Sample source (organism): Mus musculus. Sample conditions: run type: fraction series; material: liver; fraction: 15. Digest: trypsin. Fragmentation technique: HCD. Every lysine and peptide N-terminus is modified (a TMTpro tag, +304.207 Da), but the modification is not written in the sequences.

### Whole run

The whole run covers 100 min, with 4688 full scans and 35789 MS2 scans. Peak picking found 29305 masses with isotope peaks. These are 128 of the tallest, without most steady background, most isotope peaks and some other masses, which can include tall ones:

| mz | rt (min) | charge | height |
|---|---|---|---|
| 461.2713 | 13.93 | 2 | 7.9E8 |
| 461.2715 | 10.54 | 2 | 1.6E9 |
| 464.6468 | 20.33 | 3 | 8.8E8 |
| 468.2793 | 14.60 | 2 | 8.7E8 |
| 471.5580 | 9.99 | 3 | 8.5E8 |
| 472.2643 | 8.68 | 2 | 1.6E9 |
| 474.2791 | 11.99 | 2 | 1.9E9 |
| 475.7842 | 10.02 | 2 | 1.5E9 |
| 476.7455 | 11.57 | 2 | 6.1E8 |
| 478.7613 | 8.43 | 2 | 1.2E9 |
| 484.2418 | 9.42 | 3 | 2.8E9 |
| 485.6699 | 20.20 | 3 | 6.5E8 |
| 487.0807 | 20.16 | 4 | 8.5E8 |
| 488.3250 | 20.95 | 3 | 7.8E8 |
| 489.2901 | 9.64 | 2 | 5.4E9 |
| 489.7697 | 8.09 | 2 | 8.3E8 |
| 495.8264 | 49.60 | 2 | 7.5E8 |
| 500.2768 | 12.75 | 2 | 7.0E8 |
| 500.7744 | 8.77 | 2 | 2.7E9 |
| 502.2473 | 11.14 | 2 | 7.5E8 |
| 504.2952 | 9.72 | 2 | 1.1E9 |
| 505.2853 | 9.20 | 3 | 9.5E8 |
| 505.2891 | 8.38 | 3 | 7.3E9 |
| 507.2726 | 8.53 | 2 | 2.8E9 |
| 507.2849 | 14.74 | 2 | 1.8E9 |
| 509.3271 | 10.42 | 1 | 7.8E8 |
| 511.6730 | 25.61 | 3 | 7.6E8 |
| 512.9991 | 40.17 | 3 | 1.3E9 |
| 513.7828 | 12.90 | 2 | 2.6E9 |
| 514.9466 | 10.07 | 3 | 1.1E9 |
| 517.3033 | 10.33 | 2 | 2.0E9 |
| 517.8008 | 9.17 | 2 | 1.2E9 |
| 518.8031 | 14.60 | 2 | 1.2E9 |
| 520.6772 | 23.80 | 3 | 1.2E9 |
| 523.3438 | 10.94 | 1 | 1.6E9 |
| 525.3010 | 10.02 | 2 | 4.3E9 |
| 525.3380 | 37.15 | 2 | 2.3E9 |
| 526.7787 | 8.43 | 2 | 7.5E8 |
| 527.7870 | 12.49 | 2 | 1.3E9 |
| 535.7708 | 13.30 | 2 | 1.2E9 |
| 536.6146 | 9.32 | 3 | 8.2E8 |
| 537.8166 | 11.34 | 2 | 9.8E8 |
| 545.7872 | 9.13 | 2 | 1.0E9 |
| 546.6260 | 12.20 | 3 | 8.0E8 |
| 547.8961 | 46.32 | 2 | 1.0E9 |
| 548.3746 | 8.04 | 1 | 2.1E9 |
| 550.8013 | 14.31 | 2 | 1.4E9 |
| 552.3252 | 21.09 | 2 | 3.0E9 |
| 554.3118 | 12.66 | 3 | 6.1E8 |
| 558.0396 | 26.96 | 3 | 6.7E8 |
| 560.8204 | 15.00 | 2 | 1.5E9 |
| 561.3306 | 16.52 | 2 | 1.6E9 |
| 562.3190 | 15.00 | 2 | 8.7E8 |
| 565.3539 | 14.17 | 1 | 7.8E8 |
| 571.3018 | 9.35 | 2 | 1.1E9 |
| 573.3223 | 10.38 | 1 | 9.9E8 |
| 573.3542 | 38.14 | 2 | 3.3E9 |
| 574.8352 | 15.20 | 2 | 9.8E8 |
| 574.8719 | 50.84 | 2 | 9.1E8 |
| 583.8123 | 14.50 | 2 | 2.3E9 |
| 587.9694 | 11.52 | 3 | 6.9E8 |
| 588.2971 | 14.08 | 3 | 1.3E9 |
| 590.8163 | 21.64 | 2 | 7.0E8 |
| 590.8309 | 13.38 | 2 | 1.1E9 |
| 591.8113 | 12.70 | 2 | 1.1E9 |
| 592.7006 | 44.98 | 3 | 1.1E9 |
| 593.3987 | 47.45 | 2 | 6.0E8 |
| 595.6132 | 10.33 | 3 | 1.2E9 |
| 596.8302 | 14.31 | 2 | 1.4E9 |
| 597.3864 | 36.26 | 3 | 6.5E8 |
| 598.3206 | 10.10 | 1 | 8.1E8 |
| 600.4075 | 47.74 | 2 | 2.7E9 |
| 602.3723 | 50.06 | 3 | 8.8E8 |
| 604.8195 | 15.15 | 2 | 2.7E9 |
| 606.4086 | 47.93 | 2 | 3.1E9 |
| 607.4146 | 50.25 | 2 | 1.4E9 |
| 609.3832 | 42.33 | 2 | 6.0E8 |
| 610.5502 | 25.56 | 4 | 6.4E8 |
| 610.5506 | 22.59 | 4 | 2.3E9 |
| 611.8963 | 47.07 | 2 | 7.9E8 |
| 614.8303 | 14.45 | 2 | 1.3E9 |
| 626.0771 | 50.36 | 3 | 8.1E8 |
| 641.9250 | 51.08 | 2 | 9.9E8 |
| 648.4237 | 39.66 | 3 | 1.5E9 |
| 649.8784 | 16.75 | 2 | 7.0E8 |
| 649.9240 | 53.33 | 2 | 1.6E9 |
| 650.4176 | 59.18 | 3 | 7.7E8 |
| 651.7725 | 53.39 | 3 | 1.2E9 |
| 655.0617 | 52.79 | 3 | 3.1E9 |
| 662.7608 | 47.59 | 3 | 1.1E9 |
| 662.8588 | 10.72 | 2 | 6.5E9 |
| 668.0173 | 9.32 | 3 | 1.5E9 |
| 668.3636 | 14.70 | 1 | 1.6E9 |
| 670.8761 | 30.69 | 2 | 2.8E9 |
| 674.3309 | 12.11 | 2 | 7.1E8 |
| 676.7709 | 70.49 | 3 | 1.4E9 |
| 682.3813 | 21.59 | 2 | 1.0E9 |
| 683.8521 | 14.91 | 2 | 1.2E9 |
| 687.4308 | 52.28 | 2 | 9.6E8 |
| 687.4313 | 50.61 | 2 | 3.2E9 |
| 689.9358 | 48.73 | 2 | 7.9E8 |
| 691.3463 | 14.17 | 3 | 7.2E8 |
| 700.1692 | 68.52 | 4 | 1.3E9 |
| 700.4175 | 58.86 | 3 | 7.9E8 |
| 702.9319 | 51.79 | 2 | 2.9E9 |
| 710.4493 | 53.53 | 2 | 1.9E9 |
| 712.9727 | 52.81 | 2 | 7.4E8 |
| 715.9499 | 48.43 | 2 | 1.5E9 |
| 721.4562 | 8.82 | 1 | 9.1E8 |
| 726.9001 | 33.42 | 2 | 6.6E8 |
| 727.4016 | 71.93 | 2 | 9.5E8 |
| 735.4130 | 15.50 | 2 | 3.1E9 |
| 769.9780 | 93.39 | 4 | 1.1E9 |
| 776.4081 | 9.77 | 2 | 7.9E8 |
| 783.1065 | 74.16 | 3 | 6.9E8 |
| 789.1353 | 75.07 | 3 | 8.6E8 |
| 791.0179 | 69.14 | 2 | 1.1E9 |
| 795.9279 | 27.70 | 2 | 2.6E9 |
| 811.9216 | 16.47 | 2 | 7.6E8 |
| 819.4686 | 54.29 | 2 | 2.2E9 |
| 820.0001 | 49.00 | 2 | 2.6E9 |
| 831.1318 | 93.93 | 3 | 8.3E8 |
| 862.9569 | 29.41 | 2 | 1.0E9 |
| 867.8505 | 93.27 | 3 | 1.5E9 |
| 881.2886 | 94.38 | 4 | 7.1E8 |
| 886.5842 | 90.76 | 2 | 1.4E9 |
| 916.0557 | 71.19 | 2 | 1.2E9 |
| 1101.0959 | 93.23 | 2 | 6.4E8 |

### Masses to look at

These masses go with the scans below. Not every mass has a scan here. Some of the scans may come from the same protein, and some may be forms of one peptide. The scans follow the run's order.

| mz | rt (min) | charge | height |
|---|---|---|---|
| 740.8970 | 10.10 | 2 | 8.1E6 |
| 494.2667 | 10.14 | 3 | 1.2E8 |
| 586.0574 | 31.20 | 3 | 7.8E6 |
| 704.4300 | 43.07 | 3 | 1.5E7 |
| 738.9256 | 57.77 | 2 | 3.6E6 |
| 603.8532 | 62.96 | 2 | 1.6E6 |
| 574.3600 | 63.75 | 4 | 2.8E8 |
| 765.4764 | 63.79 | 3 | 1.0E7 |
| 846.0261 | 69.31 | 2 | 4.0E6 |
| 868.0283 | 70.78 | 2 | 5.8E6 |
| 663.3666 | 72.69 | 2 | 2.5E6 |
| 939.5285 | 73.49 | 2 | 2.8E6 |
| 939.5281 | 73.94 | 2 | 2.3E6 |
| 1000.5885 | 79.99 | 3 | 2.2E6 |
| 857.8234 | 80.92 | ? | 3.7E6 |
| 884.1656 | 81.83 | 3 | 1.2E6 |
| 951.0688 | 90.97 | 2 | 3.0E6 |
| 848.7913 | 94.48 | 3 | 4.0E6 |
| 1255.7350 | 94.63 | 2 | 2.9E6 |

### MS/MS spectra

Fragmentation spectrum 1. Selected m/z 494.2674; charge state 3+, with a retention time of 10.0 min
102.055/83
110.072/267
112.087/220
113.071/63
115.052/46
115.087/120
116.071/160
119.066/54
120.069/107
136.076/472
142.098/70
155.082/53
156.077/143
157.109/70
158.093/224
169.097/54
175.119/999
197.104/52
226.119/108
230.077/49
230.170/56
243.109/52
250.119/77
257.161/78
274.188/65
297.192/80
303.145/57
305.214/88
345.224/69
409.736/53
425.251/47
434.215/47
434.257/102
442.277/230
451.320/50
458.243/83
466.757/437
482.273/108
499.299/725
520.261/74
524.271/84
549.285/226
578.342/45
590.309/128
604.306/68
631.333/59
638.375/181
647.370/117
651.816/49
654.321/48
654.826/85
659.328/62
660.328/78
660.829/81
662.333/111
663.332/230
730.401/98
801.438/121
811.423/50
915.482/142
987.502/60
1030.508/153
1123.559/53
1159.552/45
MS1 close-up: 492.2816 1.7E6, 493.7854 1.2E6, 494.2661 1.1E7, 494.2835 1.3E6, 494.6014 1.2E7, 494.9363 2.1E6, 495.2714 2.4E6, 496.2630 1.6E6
Peak identities: 175.119 (y1) | 274.188 (y2) | 345.224 (y3) | 442.277 (y4) | 499.299 (y5) | 409.736 (y7 2+) | 466.757 (y8 2+) | 524.271 (y9 2+) | 434.257 (b1) | 549.285 (b2) | 663.332 (b3) | 520.261 (b6 2+) | 604.306 (b8 2+) | 157.109 (y1-H2O) | 158.093 (y1-NH3) | 257.161 (y2-NH3) | 425.251 (y4-NH3) | 482.273 (y5-NH3) | 638.375 (y6-NH3) | 801.438 (y7-NH3) | 915.482 (y8-NH3) | 458.243 (y8-NH3 2+) | 1030.508 (y9-NH3) | 155.082 (internal-GP) | 169.097 (internal-PA) | 226.119 (internal-GPA) | 230.077 (internal-DN) | 434.215 (internal-NYR) | 102.055 (imm(E)) | 112.087 (imm(R-NH3)) | 136.076 (imm(Y)) | 305.214 (whole tag)
Candidates, best first: {"EDNYRGPAVR": "99%"}
Source protein: Coatomer subunit gamma-1 (Copg1, Q9QZE5)

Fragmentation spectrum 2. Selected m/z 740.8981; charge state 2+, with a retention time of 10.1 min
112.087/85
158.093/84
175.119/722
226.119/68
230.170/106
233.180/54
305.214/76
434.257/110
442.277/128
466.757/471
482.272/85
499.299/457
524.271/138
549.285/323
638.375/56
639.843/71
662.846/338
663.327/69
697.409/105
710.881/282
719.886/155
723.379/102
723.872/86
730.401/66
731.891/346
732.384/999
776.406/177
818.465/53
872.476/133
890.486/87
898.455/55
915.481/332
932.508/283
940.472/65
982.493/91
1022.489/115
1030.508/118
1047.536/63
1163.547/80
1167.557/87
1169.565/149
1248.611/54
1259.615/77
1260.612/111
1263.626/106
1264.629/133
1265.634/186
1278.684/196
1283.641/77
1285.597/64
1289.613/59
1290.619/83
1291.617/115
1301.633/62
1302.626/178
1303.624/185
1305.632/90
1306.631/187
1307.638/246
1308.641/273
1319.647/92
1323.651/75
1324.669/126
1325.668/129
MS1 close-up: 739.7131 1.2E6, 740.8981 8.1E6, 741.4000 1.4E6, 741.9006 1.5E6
The same neutral mass as scan 1, in a different charge state and at about the same time. Shared peaks include scan 1's b1, b2, b3, y1, y4, y5, y8 2+ and y9 2+.
Peak identities: 175.119 (y1) | 442.277 (y4) | 499.299 (y5) | 818.465 (y7) | 932.508 (y8) | 466.757 (y8 2+) | 1047.536 (y9) | 524.271 (y9 2+) | 434.257 (b1) | 549.285 (b2) | 663.327 (b3) | 982.493 (b5) | 158.093 (y1-NH3) | 482.272 (y5-NH3) | 638.375 (y6-NH3) | 915.481 (y8-NH3) | 1030.508 (y9-NH3) | 1022.489 (b6-NH3) | 731.891 (precursor-H2O 2+) | 732.384 (precursor-NH3 2+) | 226.119 (internal-GPA) | 112.087 (imm(R-NH3)) | 305.214 (whole tag)
Candidates, best first: {"EDNYRGPAVR": "99%"}
Source protein: Coatomer subunit gamma-1 (Copg1, Q9QZE5)

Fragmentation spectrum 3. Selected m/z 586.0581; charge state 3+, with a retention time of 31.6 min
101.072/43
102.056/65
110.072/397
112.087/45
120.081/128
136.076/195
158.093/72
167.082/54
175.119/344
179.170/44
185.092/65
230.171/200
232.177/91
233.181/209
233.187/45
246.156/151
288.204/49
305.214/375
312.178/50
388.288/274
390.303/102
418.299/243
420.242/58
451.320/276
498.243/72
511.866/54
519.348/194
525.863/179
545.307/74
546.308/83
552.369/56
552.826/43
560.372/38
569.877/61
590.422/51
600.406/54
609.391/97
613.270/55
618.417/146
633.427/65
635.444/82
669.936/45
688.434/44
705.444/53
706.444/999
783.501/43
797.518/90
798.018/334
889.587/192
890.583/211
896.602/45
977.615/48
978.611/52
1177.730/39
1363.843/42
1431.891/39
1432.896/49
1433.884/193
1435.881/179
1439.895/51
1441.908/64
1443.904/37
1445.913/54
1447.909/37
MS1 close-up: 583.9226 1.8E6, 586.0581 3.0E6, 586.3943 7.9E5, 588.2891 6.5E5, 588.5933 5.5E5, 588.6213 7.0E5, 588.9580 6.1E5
Peak identities: 451.320 (y1) | 552.369 (y2) | 609.391 (y3) | 706.444 (y4) | 569.877 (y5 2+) | 669.936 (y7 2+) | 418.299 (b1) | 519.348 (b2) | 618.417 (b3) | 525.863 (b4 2+) | 688.434 (y4-H2O) | 600.406 (b3-H2O) | 390.303 (a1) | 590.422 (a3) | 633.427 (internal-TVK) | 305.214 (whole tag)
Candidates, best first: {"LTVKPGTK": "99%"}
Source protein: Poly [ADP-ribose] polymerase (Parp1, Q921K2)

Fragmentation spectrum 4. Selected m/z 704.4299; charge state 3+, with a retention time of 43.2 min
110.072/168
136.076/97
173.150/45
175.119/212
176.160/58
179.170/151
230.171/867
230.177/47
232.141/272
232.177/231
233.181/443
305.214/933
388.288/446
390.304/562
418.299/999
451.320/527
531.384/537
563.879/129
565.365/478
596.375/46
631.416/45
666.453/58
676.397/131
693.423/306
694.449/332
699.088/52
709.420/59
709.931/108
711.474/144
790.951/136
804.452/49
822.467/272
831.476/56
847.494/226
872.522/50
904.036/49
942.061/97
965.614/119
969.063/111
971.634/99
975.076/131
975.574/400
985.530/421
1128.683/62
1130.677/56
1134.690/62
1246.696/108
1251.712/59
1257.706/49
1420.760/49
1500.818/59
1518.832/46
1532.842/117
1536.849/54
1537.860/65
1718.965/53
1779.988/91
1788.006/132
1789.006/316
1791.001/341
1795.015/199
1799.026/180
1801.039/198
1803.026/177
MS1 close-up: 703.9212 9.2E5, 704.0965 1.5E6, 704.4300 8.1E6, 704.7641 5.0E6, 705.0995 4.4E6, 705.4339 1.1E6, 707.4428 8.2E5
Peak identities: 451.320 (y1) | 565.365 (y2) | 693.423 (y3) | 822.467 (y4) | 985.530 (y5) | 709.420 (y6 2+) | 790.951 (y7 2+) | 847.494 (y8 2+) | 418.299 (b1) | 531.384 (b2) | 694.449 (b3) | 563.879 (b4 2+) | 709.931 (b6 2+) | 676.397 (y3-NH3) | 804.452 (y4-H2O) | 390.304 (a1) | 666.453 (a3) | 596.375 (internal-YK) | 872.522 (internal-LYKY) | 136.076 (imm(Y)) | 305.214 (whole tag)
Candidates, best first: {"ILYKYEQNK": "99%"}
Source protein: Guanine nucleotide-binding protein subunit alpha-11 (Gna11, P21278)

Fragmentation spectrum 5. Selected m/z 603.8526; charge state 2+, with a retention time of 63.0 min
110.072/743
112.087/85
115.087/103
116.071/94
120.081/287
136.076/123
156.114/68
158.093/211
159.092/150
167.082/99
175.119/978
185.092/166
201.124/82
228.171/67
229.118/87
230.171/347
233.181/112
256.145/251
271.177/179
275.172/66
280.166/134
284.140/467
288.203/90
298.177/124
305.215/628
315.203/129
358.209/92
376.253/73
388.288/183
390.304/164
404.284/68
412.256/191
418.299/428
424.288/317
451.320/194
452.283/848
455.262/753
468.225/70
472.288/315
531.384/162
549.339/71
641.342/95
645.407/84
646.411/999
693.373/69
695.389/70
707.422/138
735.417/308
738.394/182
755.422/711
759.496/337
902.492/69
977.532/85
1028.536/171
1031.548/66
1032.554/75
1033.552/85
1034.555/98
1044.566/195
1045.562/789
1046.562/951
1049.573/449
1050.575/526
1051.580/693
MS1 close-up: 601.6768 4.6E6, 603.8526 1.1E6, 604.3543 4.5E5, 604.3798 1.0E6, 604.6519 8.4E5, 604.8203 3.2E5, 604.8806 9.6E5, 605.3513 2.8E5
Peak identities: 175.119 (y1) | 288.203 (y2) | 472.288 (y4) | 755.422 (y6) | 452.283 (b1) | 549.339 (b2) | 735.417 (b3) | 158.093 (y1-NH3) | 271.177 (y2-NH3) | 358.209 (y3-NH3) | 455.262 (y4-NH3) | 641.342 (y5-NH3) | 738.394 (y6-NH3) | 424.288 (a1) | 707.422 (a3) | 280.166 (internal-PSL-H2O) | 298.177 (internal-PSL) | 468.225 (internal-PWPS) | 112.087 (imm(R-NH3)) | 120.081 (imm(F)) | 159.092 (imm(W)) | 305.215 (whole tag)
Candidates, best first: {"FPWPSLR": "98%"}
Source protein: E3 ubiquitin-protein ligase AMFR (Amfr, Q9R049)

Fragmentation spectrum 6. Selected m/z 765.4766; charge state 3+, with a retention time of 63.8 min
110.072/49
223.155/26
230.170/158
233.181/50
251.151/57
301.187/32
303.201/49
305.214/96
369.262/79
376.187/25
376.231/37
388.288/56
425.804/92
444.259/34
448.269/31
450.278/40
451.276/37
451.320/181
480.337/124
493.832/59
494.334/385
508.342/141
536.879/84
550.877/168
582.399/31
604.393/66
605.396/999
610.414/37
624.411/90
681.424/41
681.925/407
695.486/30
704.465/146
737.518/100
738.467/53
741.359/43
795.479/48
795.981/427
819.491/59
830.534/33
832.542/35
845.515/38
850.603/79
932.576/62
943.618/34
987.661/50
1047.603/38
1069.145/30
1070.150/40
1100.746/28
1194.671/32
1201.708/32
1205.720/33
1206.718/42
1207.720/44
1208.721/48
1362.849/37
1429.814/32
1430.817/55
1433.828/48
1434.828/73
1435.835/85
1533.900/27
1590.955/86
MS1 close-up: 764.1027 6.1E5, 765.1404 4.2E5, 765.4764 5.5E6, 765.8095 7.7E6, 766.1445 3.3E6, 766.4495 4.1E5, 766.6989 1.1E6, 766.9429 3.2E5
Peak identities: 451.320 (y1) | 508.342 (y2) | 605.396 (y3) | 303.201 (y3 2+) | 704.465 (y4) | 819.491 (y5) | 932.576 (y6) | 1047.603 (y7) | 1194.671 (y8) | 737.518 (b1) | 369.262 (b1 2+) | 850.603 (b2) | 425.804 (b2 2+) | 987.661 (b3) | 494.334 (b3 2+) | 1100.746 (b4) | 550.877 (b4 2+) | 624.411 (b5 2+) | 1362.849 (b6) | 681.925 (b6 2+) | 738.467 (b7 2+) | 1590.955 (b8) | 795.981 (b8 2+) | 845.515 (b9 2+) | 223.155 (internal-IH-CO) | 251.151 (internal-IH) | 376.187 (internal-LFD) | 110.072 (imm(H)) | 305.214 (whole tag)
Candidates, best first: {"KIHLFDIDVPGK": "99%"}
Source protein: Omega-amidase NIT2 (Nit2, Q9JHW2)

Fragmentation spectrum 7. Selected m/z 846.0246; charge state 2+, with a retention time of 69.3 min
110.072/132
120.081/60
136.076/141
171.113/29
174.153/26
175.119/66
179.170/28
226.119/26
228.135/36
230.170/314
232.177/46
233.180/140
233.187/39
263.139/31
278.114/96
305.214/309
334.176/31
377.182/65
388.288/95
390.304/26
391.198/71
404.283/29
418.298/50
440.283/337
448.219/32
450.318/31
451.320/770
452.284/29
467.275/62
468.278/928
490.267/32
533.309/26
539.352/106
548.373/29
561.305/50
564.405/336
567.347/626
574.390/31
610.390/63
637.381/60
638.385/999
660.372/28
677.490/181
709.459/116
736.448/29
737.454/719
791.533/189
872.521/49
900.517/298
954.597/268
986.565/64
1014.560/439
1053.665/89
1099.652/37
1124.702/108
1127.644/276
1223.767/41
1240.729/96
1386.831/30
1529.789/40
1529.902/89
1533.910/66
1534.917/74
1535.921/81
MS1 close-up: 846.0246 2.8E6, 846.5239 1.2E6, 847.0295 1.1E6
Peak identities: 451.320 (y1) | 564.405 (y2) | 677.490 (y3) | 791.533 (y4) | 954.597 (y5) | 1053.665 (y6) | 1124.702 (y7) | 1223.767 (y8) | 468.278 (b1) | 567.347 (b2) | 638.385 (b3) | 737.454 (b4) | 900.517 (b5) | 1014.560 (b6) | 1127.644 (b7) | 1240.729 (b8) | 440.283 (a1) | 539.352 (a2) | 610.390 (a3) | 709.459 (a4) | 872.521 (a5) | 986.565 (a6) | 1099.652 (a7) | 171.113 (internal-VA) | 228.135 (internal-NL) | 263.139 (internal-VY) | 278.114 (internal-YN) | 334.176 (internal-AVY) | 377.182 (internal-VYN) | 391.198 (internal-YNL) | 448.219 (internal-AVYN) | 490.267 (internal-VYNL) | 136.076 (imm(Y)) | 305.214 (whole tag)
Candidates, best first: {"YVAVYNLIK": "99%"}
Source protein: Ubiquitin carboxyl-terminal hydrolase 8 (Usp8, Q80U87)

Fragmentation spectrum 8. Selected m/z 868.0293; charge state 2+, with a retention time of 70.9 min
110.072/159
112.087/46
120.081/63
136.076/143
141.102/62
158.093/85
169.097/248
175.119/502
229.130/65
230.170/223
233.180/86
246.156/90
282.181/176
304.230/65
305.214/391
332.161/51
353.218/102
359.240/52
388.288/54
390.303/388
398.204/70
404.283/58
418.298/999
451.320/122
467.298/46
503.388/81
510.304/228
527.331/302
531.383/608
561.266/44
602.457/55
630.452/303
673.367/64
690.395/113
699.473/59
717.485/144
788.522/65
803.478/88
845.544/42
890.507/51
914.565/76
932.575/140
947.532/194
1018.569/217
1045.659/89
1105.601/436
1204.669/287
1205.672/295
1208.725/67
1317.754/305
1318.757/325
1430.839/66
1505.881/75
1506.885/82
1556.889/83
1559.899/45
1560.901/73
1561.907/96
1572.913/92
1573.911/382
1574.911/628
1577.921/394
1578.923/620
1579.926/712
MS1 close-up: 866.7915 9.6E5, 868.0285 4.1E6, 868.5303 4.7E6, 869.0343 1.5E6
Peak identities: 175.119 (y1) | 246.156 (y2) | 359.240 (y3) | 527.331 (y5) | 690.395 (y6) | 803.478 (y7) | 890.507 (y8) | 947.532 (y9) | 1018.569 (y10) | 1105.601 (y11) | 1204.669 (y12) | 1317.754 (y13) | 418.298 (b1) | 531.383 (b2) | 630.452 (b3) | 717.485 (b4) | 788.522 (b5) | 845.544 (b6) | 932.575 (b7) | 1045.659 (b8) | 1208.725 (b9) | 158.093 (y1-NH3) | 229.130 (y2-NH3) | 510.304 (y5-NH3) | 673.367 (y6-NH3) | 699.473 (b4-H2O) | 914.565 (b7-H2O) | 390.303 (a1) | 503.388 (a2) | 602.457 (a3) | 141.102 (internal-PA-CO) | 169.097 (internal-PA) | 282.181 (internal-PAI) | 332.161 (internal-YPA) | 353.218 (internal-PAIA) | 112.087 (imm(R-NH3)) | 136.076 (imm(Y)) | 305.214 (whole tag) | 1205.672 (y12 isotope) | 1318.757 (y13 isotope)
Candidates, best first: {"LLVSAGSLYPAIAR": "99%"}
Source protein: Complement C4-B (C4b, P01029)

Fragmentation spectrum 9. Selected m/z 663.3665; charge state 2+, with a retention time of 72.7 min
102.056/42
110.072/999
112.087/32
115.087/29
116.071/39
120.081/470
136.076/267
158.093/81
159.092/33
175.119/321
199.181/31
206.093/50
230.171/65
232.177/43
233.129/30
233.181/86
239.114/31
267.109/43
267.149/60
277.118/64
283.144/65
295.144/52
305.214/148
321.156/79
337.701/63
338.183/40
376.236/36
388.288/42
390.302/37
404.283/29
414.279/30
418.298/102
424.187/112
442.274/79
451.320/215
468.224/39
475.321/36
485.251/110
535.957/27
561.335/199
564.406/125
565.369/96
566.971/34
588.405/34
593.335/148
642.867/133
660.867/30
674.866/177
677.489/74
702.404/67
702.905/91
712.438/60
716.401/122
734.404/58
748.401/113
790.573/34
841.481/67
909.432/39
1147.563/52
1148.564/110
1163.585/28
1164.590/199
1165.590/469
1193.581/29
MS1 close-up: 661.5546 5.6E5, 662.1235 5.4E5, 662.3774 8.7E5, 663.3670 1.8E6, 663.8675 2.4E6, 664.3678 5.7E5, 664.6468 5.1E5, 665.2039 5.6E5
Peak identities: 175.119 (y1) | 338.183 (y2) | 485.251 (y3) | 418.298 (b1) | 565.369 (b2) | 712.438 (b3) | 841.481 (b4) | 158.093 (y1-NH3) | 321.156 (y2-NH3) | 468.224 (y3-NH3) | 390.302 (a1) | 424.187 (internal-FFE) | 102.056 (imm(E)) | 112.087 (imm(R-NH3)) | 120.081 (imm(F)) | 136.076 (imm(Y)) | 305.214 (whole tag)
Candidates, best first: {"LFFEFYR": "99%"}
Source protein: DNA (cytosine-5)-methyltransferase 3A (Dnmt3a, O88508) (or a close relative)

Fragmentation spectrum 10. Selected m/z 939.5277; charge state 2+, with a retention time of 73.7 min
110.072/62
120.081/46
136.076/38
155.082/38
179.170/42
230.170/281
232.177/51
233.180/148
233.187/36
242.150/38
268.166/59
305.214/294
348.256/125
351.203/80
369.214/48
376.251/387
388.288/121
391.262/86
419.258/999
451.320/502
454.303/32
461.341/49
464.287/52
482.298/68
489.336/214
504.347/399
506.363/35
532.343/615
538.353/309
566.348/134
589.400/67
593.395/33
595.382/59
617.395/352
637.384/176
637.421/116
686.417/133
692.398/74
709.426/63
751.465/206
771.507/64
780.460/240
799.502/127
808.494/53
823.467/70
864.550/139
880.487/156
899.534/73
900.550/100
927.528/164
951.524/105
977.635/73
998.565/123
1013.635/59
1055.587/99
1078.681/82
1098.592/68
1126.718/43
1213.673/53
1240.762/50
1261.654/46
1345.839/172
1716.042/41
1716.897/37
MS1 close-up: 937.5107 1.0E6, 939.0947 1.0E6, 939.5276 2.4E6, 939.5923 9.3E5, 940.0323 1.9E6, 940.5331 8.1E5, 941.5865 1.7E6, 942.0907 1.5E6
Peak identities: 451.320 (y1) | 566.348 (y2) | 637.384 (y3) | 823.467 (y4) | 880.487 (y5) | 951.524 (y6) | 1098.592 (y7) | 1261.654 (y8) | 376.251 (b1) | 489.336 (b2) | 617.395 (b3) | 780.460 (b4) | 927.528 (b5) | 998.565 (b6) | 1055.587 (b7) | 348.256 (a1) | 461.341 (a2) | 589.400 (a3) | 899.534 (a5) | 120.081 (imm(F)) | 136.076 (imm(Y)) | 305.214 (whole tag)
Candidates, best first: {"ALQYFAGWADK": "99%"}
Source protein: Aldehyde dehydrogenase, cytosolic 1 (Aldh1a7, O35945)
Probably mixed in: NIPGITLLNVSK (2+), giving 532.343 (b2) | 538.353 (y2) | 637.421 (y3) | 686.417 (b4) | 751.465 (y4) | 799.502 (b5) | 864.550 (y5) | 900.550 (b6) | 977.635 (y6) | 1013.635 (b7) | 1078.681 (y7) | 1126.718 (b8) | 1240.762 (b9) | 1345.839 (y10)

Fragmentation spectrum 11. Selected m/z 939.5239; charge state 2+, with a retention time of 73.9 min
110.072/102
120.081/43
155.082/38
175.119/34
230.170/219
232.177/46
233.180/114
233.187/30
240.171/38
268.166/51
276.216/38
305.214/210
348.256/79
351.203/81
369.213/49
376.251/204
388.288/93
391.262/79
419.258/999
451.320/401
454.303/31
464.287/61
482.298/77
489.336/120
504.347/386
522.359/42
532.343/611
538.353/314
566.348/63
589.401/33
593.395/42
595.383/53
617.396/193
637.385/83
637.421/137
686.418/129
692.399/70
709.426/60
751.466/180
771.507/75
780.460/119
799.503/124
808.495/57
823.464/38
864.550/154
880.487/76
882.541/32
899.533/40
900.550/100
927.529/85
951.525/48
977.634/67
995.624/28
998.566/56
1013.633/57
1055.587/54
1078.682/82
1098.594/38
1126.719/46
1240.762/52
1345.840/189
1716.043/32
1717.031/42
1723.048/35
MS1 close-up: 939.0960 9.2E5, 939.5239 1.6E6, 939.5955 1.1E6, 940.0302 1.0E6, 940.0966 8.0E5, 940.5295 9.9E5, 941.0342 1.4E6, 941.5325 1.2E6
Same precursor as scan 10 and at about the same time. Recurring here: that scan's b7, y1, y2, y3, y4, y5, y6 and y7.
Peak identities: 451.320 (y1) | 566.348 (y2) | 637.385 (y3) | 823.464 (y4) | 880.487 (y5) | 951.525 (y6) | 1098.594 (y7) | 376.251 (b1) | 489.336 (b2) | 617.396 (b3) | 780.460 (b4) | 927.529 (b5) | 998.566 (b6) | 1055.587 (b7) | 348.256 (a1) | 589.401 (a3) | 899.533 (a5) | 120.081 (imm(F)) | 305.214 (whole tag)
Candidates, best first: {"ALQYFAGWADK": "99%"}
Source protein: Aldehyde dehydrogenase, cytosolic 1 (Aldh1a7, O35945)
Probably mixed in: NIPGITLLNVSK (2+), giving 532.343 (b2) | 538.353 (y2) | 637.421 (y3) | 686.418 (b4) | 751.466 (y4) | 799.503 (b5) | 864.550 (y5) | 900.550 (b6) | 977.634 (y6) | 1013.633 (b7) | 1078.682 (y7) | 1126.719 (b8) | 1240.762 (b9) | 1345.840 (y10)

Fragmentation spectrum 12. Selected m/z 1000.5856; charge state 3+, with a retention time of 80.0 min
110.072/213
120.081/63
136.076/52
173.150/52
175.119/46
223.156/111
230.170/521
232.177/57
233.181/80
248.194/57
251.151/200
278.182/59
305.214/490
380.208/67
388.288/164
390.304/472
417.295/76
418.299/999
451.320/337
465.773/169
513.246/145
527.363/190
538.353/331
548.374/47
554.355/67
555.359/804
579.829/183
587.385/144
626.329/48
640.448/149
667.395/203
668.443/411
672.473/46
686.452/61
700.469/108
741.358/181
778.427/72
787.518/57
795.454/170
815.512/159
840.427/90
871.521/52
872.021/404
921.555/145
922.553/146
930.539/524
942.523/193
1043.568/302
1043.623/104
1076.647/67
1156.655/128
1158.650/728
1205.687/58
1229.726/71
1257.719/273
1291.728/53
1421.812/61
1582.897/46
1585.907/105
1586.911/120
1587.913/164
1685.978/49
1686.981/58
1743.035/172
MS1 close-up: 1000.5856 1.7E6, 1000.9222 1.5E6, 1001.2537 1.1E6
Peak identities: 451.320 (y1) | 538.353 (y2) | 667.395 (y3) | 795.454 (y4) | 942.523 (y5) | 1043.568 (y6) | 1156.655 (y7) | 1743.035 (y10) | 872.021 (y10 2+) | 921.555 (y11 2+) | 1291.728 (y17 2+) | 418.299 (b1) | 555.359 (b2) | 278.182 (b2 2+) | 668.443 (b3) | 815.512 (b4) | 930.539 (b5) | 465.773 (b5 2+) | 1043.623 (b6) | 1158.650 (b7) | 579.829 (b7 2+) | 1257.719 (b8) | 922.553 (b11 2+) | 778.427 (y4-NH3) | 390.304 (a1) | 527.363 (a2) | 640.448 (a3) | 787.518 (a4) | 1229.726 (a8) | 223.156 (internal-HL-CO) | 251.151 (internal-HL) | 513.246 (internal-HLFD) | 587.385 (internal-PGK) | 686.452 (internal-VPGK) | 700.469 (internal-PGKI) | 110.072 (imm(H)) | 120.081 (imm(F)) | 305.214 (whole tag)
Candidates, best first: {"IHLFDIDVPGKITFQESK": "99%"}
Source protein: Omega-amidase NIT2 (Nit2, Q9JHW2)

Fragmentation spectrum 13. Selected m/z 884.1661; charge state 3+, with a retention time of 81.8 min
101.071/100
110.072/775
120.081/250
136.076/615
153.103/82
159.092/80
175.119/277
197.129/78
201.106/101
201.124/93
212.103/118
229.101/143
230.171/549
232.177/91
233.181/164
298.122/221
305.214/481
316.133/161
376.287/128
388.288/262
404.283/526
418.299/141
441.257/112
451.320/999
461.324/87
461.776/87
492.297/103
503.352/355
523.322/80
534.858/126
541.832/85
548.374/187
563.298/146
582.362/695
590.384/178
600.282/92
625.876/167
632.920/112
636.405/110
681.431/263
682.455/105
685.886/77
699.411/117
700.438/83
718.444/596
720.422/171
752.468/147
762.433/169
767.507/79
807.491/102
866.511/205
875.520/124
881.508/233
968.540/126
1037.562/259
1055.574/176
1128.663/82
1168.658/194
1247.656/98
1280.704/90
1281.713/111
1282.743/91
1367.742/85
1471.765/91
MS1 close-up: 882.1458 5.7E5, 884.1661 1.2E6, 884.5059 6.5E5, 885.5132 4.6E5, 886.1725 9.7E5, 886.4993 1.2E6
Peak identities: 451.320 (y1) | 807.491 (y5) | 1367.742 (y10) | 762.433 (b4) | 875.520 (b5) | 685.886 (b10 2+) | 1128.663 (b8-H2O) | 101.071 (imm(Q)) | 110.072 (imm(H)) | 159.092 (imm(W)) | 305.214 (whole tag)
Candidates, best first: {"SLQELLSAHSLSSWGAEVK": "90%"}
Source protein: Poly [ADP-ribose] polymerase (Parp1, Q921K2)

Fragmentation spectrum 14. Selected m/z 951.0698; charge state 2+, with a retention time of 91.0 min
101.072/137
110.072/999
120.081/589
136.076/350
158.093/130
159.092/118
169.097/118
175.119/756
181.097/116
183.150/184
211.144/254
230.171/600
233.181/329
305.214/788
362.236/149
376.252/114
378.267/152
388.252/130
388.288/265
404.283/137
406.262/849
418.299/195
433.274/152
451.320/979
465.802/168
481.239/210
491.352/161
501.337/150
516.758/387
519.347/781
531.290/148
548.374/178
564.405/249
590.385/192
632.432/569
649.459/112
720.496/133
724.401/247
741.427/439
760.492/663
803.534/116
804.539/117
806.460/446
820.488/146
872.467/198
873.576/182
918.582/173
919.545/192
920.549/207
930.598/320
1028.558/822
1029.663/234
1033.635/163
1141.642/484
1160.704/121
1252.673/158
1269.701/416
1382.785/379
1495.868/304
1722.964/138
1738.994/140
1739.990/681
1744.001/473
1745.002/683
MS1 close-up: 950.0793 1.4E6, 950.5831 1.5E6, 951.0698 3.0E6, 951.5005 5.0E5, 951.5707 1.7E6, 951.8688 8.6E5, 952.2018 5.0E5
Peak identities: 175.119 (y1) | 531.290 (y4) | 741.427 (y6) | 872.467 (y7) | 1028.558 (y9) | 1141.642 (y10) | 1269.701 (y11) | 1382.785 (y12) | 1495.868 (y13) | 406.262 (b1) | 519.347 (b2) | 632.432 (b3) | 760.492 (b4) | 873.576 (b5) | 930.598 (b6) | 1029.663 (b7) | 1160.704 (b8) | 158.093 (y1-NH3) | 724.401 (y6-NH3) | 1252.673 (y11-NH3) | 501.337 (b2-H2O) | 378.267 (a1) | 491.352 (a2) | 183.150 (internal-PL-CO) | 211.144 (internal-PL) | 101.072 (imm(Q)) | 305.214 (whole tag)
Candidates, best first: {"TLLQIGVMPLLNER": "99%"}
Source protein: Phospholipid transfer protein (Pltp, P55065)

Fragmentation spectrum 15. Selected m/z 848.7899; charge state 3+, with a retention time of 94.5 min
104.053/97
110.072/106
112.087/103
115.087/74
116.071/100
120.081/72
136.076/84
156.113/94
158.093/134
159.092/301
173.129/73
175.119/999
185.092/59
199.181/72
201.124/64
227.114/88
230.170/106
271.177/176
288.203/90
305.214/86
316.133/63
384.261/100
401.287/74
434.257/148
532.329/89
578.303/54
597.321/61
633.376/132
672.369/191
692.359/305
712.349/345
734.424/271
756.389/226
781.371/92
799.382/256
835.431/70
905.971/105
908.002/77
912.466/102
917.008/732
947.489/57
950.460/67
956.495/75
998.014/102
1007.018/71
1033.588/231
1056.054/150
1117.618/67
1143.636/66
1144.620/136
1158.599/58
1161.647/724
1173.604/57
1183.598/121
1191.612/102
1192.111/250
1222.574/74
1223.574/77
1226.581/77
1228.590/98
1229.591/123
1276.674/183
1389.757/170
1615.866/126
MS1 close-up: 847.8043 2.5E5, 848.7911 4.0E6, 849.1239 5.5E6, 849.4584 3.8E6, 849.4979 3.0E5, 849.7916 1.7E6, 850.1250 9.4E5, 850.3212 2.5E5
Peak identities: 175.119 (y1) | 288.203 (y2) | 401.287 (y3) | 532.329 (y4) | 633.376 (y5) | 734.424 (y6) | 1033.588 (y8) | 1161.647 (y9) | 1276.674 (y10) | 1389.757 (y11) | 917.008 (y15 2+) | 1056.054 (y17 2+) | 434.257 (b1) | 597.321 (b2) | 712.349 (b3) | 799.382 (b4) | 912.466 (b5) | 578.303 (b7 2+) | 692.359 (b9 2+) | 756.389 (b10 2+) | 905.971 (b12 2+) | 956.495 (b13 2+) | 1007.018 (b14 2+) | 158.093 (y1-NH3) | 271.177 (y2-NH3) | 384.261 (y3-NH3) | 1143.636 (y9-H2O) | 1144.620 (y9-NH3) | 1615.866 (y13-NH3) | 908.002 (y15-H2O 2+) | 781.371 (b4-H2O) | 947.489 (b13-H2O 2+) | 998.014 (b14-H2O 2+) | 173.129 (internal-SI-CO) | 201.124 (internal-SI) | 104.053 (imm(M)) | 112.087 (imm(R-NH3)) | 136.076 (imm(Y)) | 159.092 (imm(W)) | 305.214 (whole tag)
Candidates, best first: {"EYDSISRLDQWLTTMLLR": "99%"}
Source protein: Alpha-soluble NSF attachment protein (Napa, Q9DB05)

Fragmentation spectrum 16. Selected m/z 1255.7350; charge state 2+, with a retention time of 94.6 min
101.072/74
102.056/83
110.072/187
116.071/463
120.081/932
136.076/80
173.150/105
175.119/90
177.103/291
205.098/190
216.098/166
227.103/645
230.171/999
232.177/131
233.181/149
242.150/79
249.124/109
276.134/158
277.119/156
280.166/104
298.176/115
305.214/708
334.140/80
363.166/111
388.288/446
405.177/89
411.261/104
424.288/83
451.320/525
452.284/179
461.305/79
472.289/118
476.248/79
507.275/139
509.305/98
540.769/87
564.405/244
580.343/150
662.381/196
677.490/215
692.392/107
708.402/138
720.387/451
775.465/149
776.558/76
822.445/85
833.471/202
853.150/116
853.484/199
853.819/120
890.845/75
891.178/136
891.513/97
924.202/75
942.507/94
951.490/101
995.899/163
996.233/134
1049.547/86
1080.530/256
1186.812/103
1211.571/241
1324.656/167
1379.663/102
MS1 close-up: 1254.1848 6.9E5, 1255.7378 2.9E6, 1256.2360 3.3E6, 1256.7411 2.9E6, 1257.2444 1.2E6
Peak identities: 451.320 (y1) | 564.405 (y2) | 677.490 (y3) | 776.558 (y4) | 1186.812 (y8) | 452.284 (b1) | 509.305 (b2) | 580.343 (b3) | 708.402 (b4) | 822.445 (b5) | 951.490 (b6) | 1080.530 (b7) | 1211.571 (b8) | 1324.656 (b9) | 424.288 (a1) | 280.166 (internal-LPS-H2O) | 298.176 (internal-LPS) | 411.261 (internal-LPSI) | 101.072 (imm(Q)) | 102.056 (imm(E)) | 120.081 (imm(F)) | 305.214 (whole tag)
Candidates, best first: {"FGAQNEEMLPSILVLLK": "99%"}
Source protein: Coatomer subunit gamma-1 (Copg1, Q9QZE5)

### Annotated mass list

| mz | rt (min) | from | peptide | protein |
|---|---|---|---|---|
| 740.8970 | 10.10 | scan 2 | EDNYRGPAVR | Copg1 |
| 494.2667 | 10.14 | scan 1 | EDNYRGPAVR | Copg1 |
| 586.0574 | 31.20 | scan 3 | LTVKPGTK | Parp1 |
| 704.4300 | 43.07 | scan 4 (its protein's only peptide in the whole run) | ILYKYEQNK | Gna11 (rests on one peptide) |
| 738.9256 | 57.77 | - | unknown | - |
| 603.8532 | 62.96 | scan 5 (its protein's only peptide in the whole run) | FPWPSLR | Amfr (rests on one peptide) |
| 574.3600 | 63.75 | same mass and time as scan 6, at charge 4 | KIHLFDIDVPGK | Nit2 |
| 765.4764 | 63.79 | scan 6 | KIHLFDIDVPGK | Nit2 |
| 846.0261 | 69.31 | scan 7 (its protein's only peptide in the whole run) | YVAVYNLIK | Usp8 (rests on one peptide) |
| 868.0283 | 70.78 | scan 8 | LLVSAGSLYPAIAR | C4b |
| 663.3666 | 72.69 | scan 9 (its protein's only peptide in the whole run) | LFFEFYR | Dnmt3a (or a close relative) (rests on one peptide) |
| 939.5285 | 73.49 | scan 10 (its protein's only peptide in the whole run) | ALQYFAGWADK | Aldh1a7 (rests on one peptide) |
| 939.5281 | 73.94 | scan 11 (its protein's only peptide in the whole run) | ALQYFAGWADK | Aldh1a7 (rests on one peptide) |
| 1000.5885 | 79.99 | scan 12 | IHLFDIDVPGKITFQESK | Nit2 |
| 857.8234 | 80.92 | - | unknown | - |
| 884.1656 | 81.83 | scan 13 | SLQELLSAHSLSSWGAEVK | Parp1 |
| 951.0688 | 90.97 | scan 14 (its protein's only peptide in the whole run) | TLLQIGVMPLLNER | Pltp (rests on one peptide) |
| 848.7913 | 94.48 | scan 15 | EYDSISRLDQWLTTMLLR | Napa |
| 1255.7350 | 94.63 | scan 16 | FGAQNEEMLPSILVLLK | Copg1 |

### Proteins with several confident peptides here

- Scans 1, 2 and 16: 2 peptides of Coatomer subunit gamma-1 (Copg1, Q9QZE5). These scans cover residues 117-126 and 498-514 of its 874 residues.
- Scans 3 and 13: 2 peptides of Poly [ADP-ribose] polymerase (Parp1, Q921K2). These scans cover residues 469-487 and 655-662 of its 1014 residues.
- Scans 6 and 12: 2 peptides of Omega-amidase NIT2 (Nit2, Q9JHW2). These scans cover residues 112-130 of its 276 residues.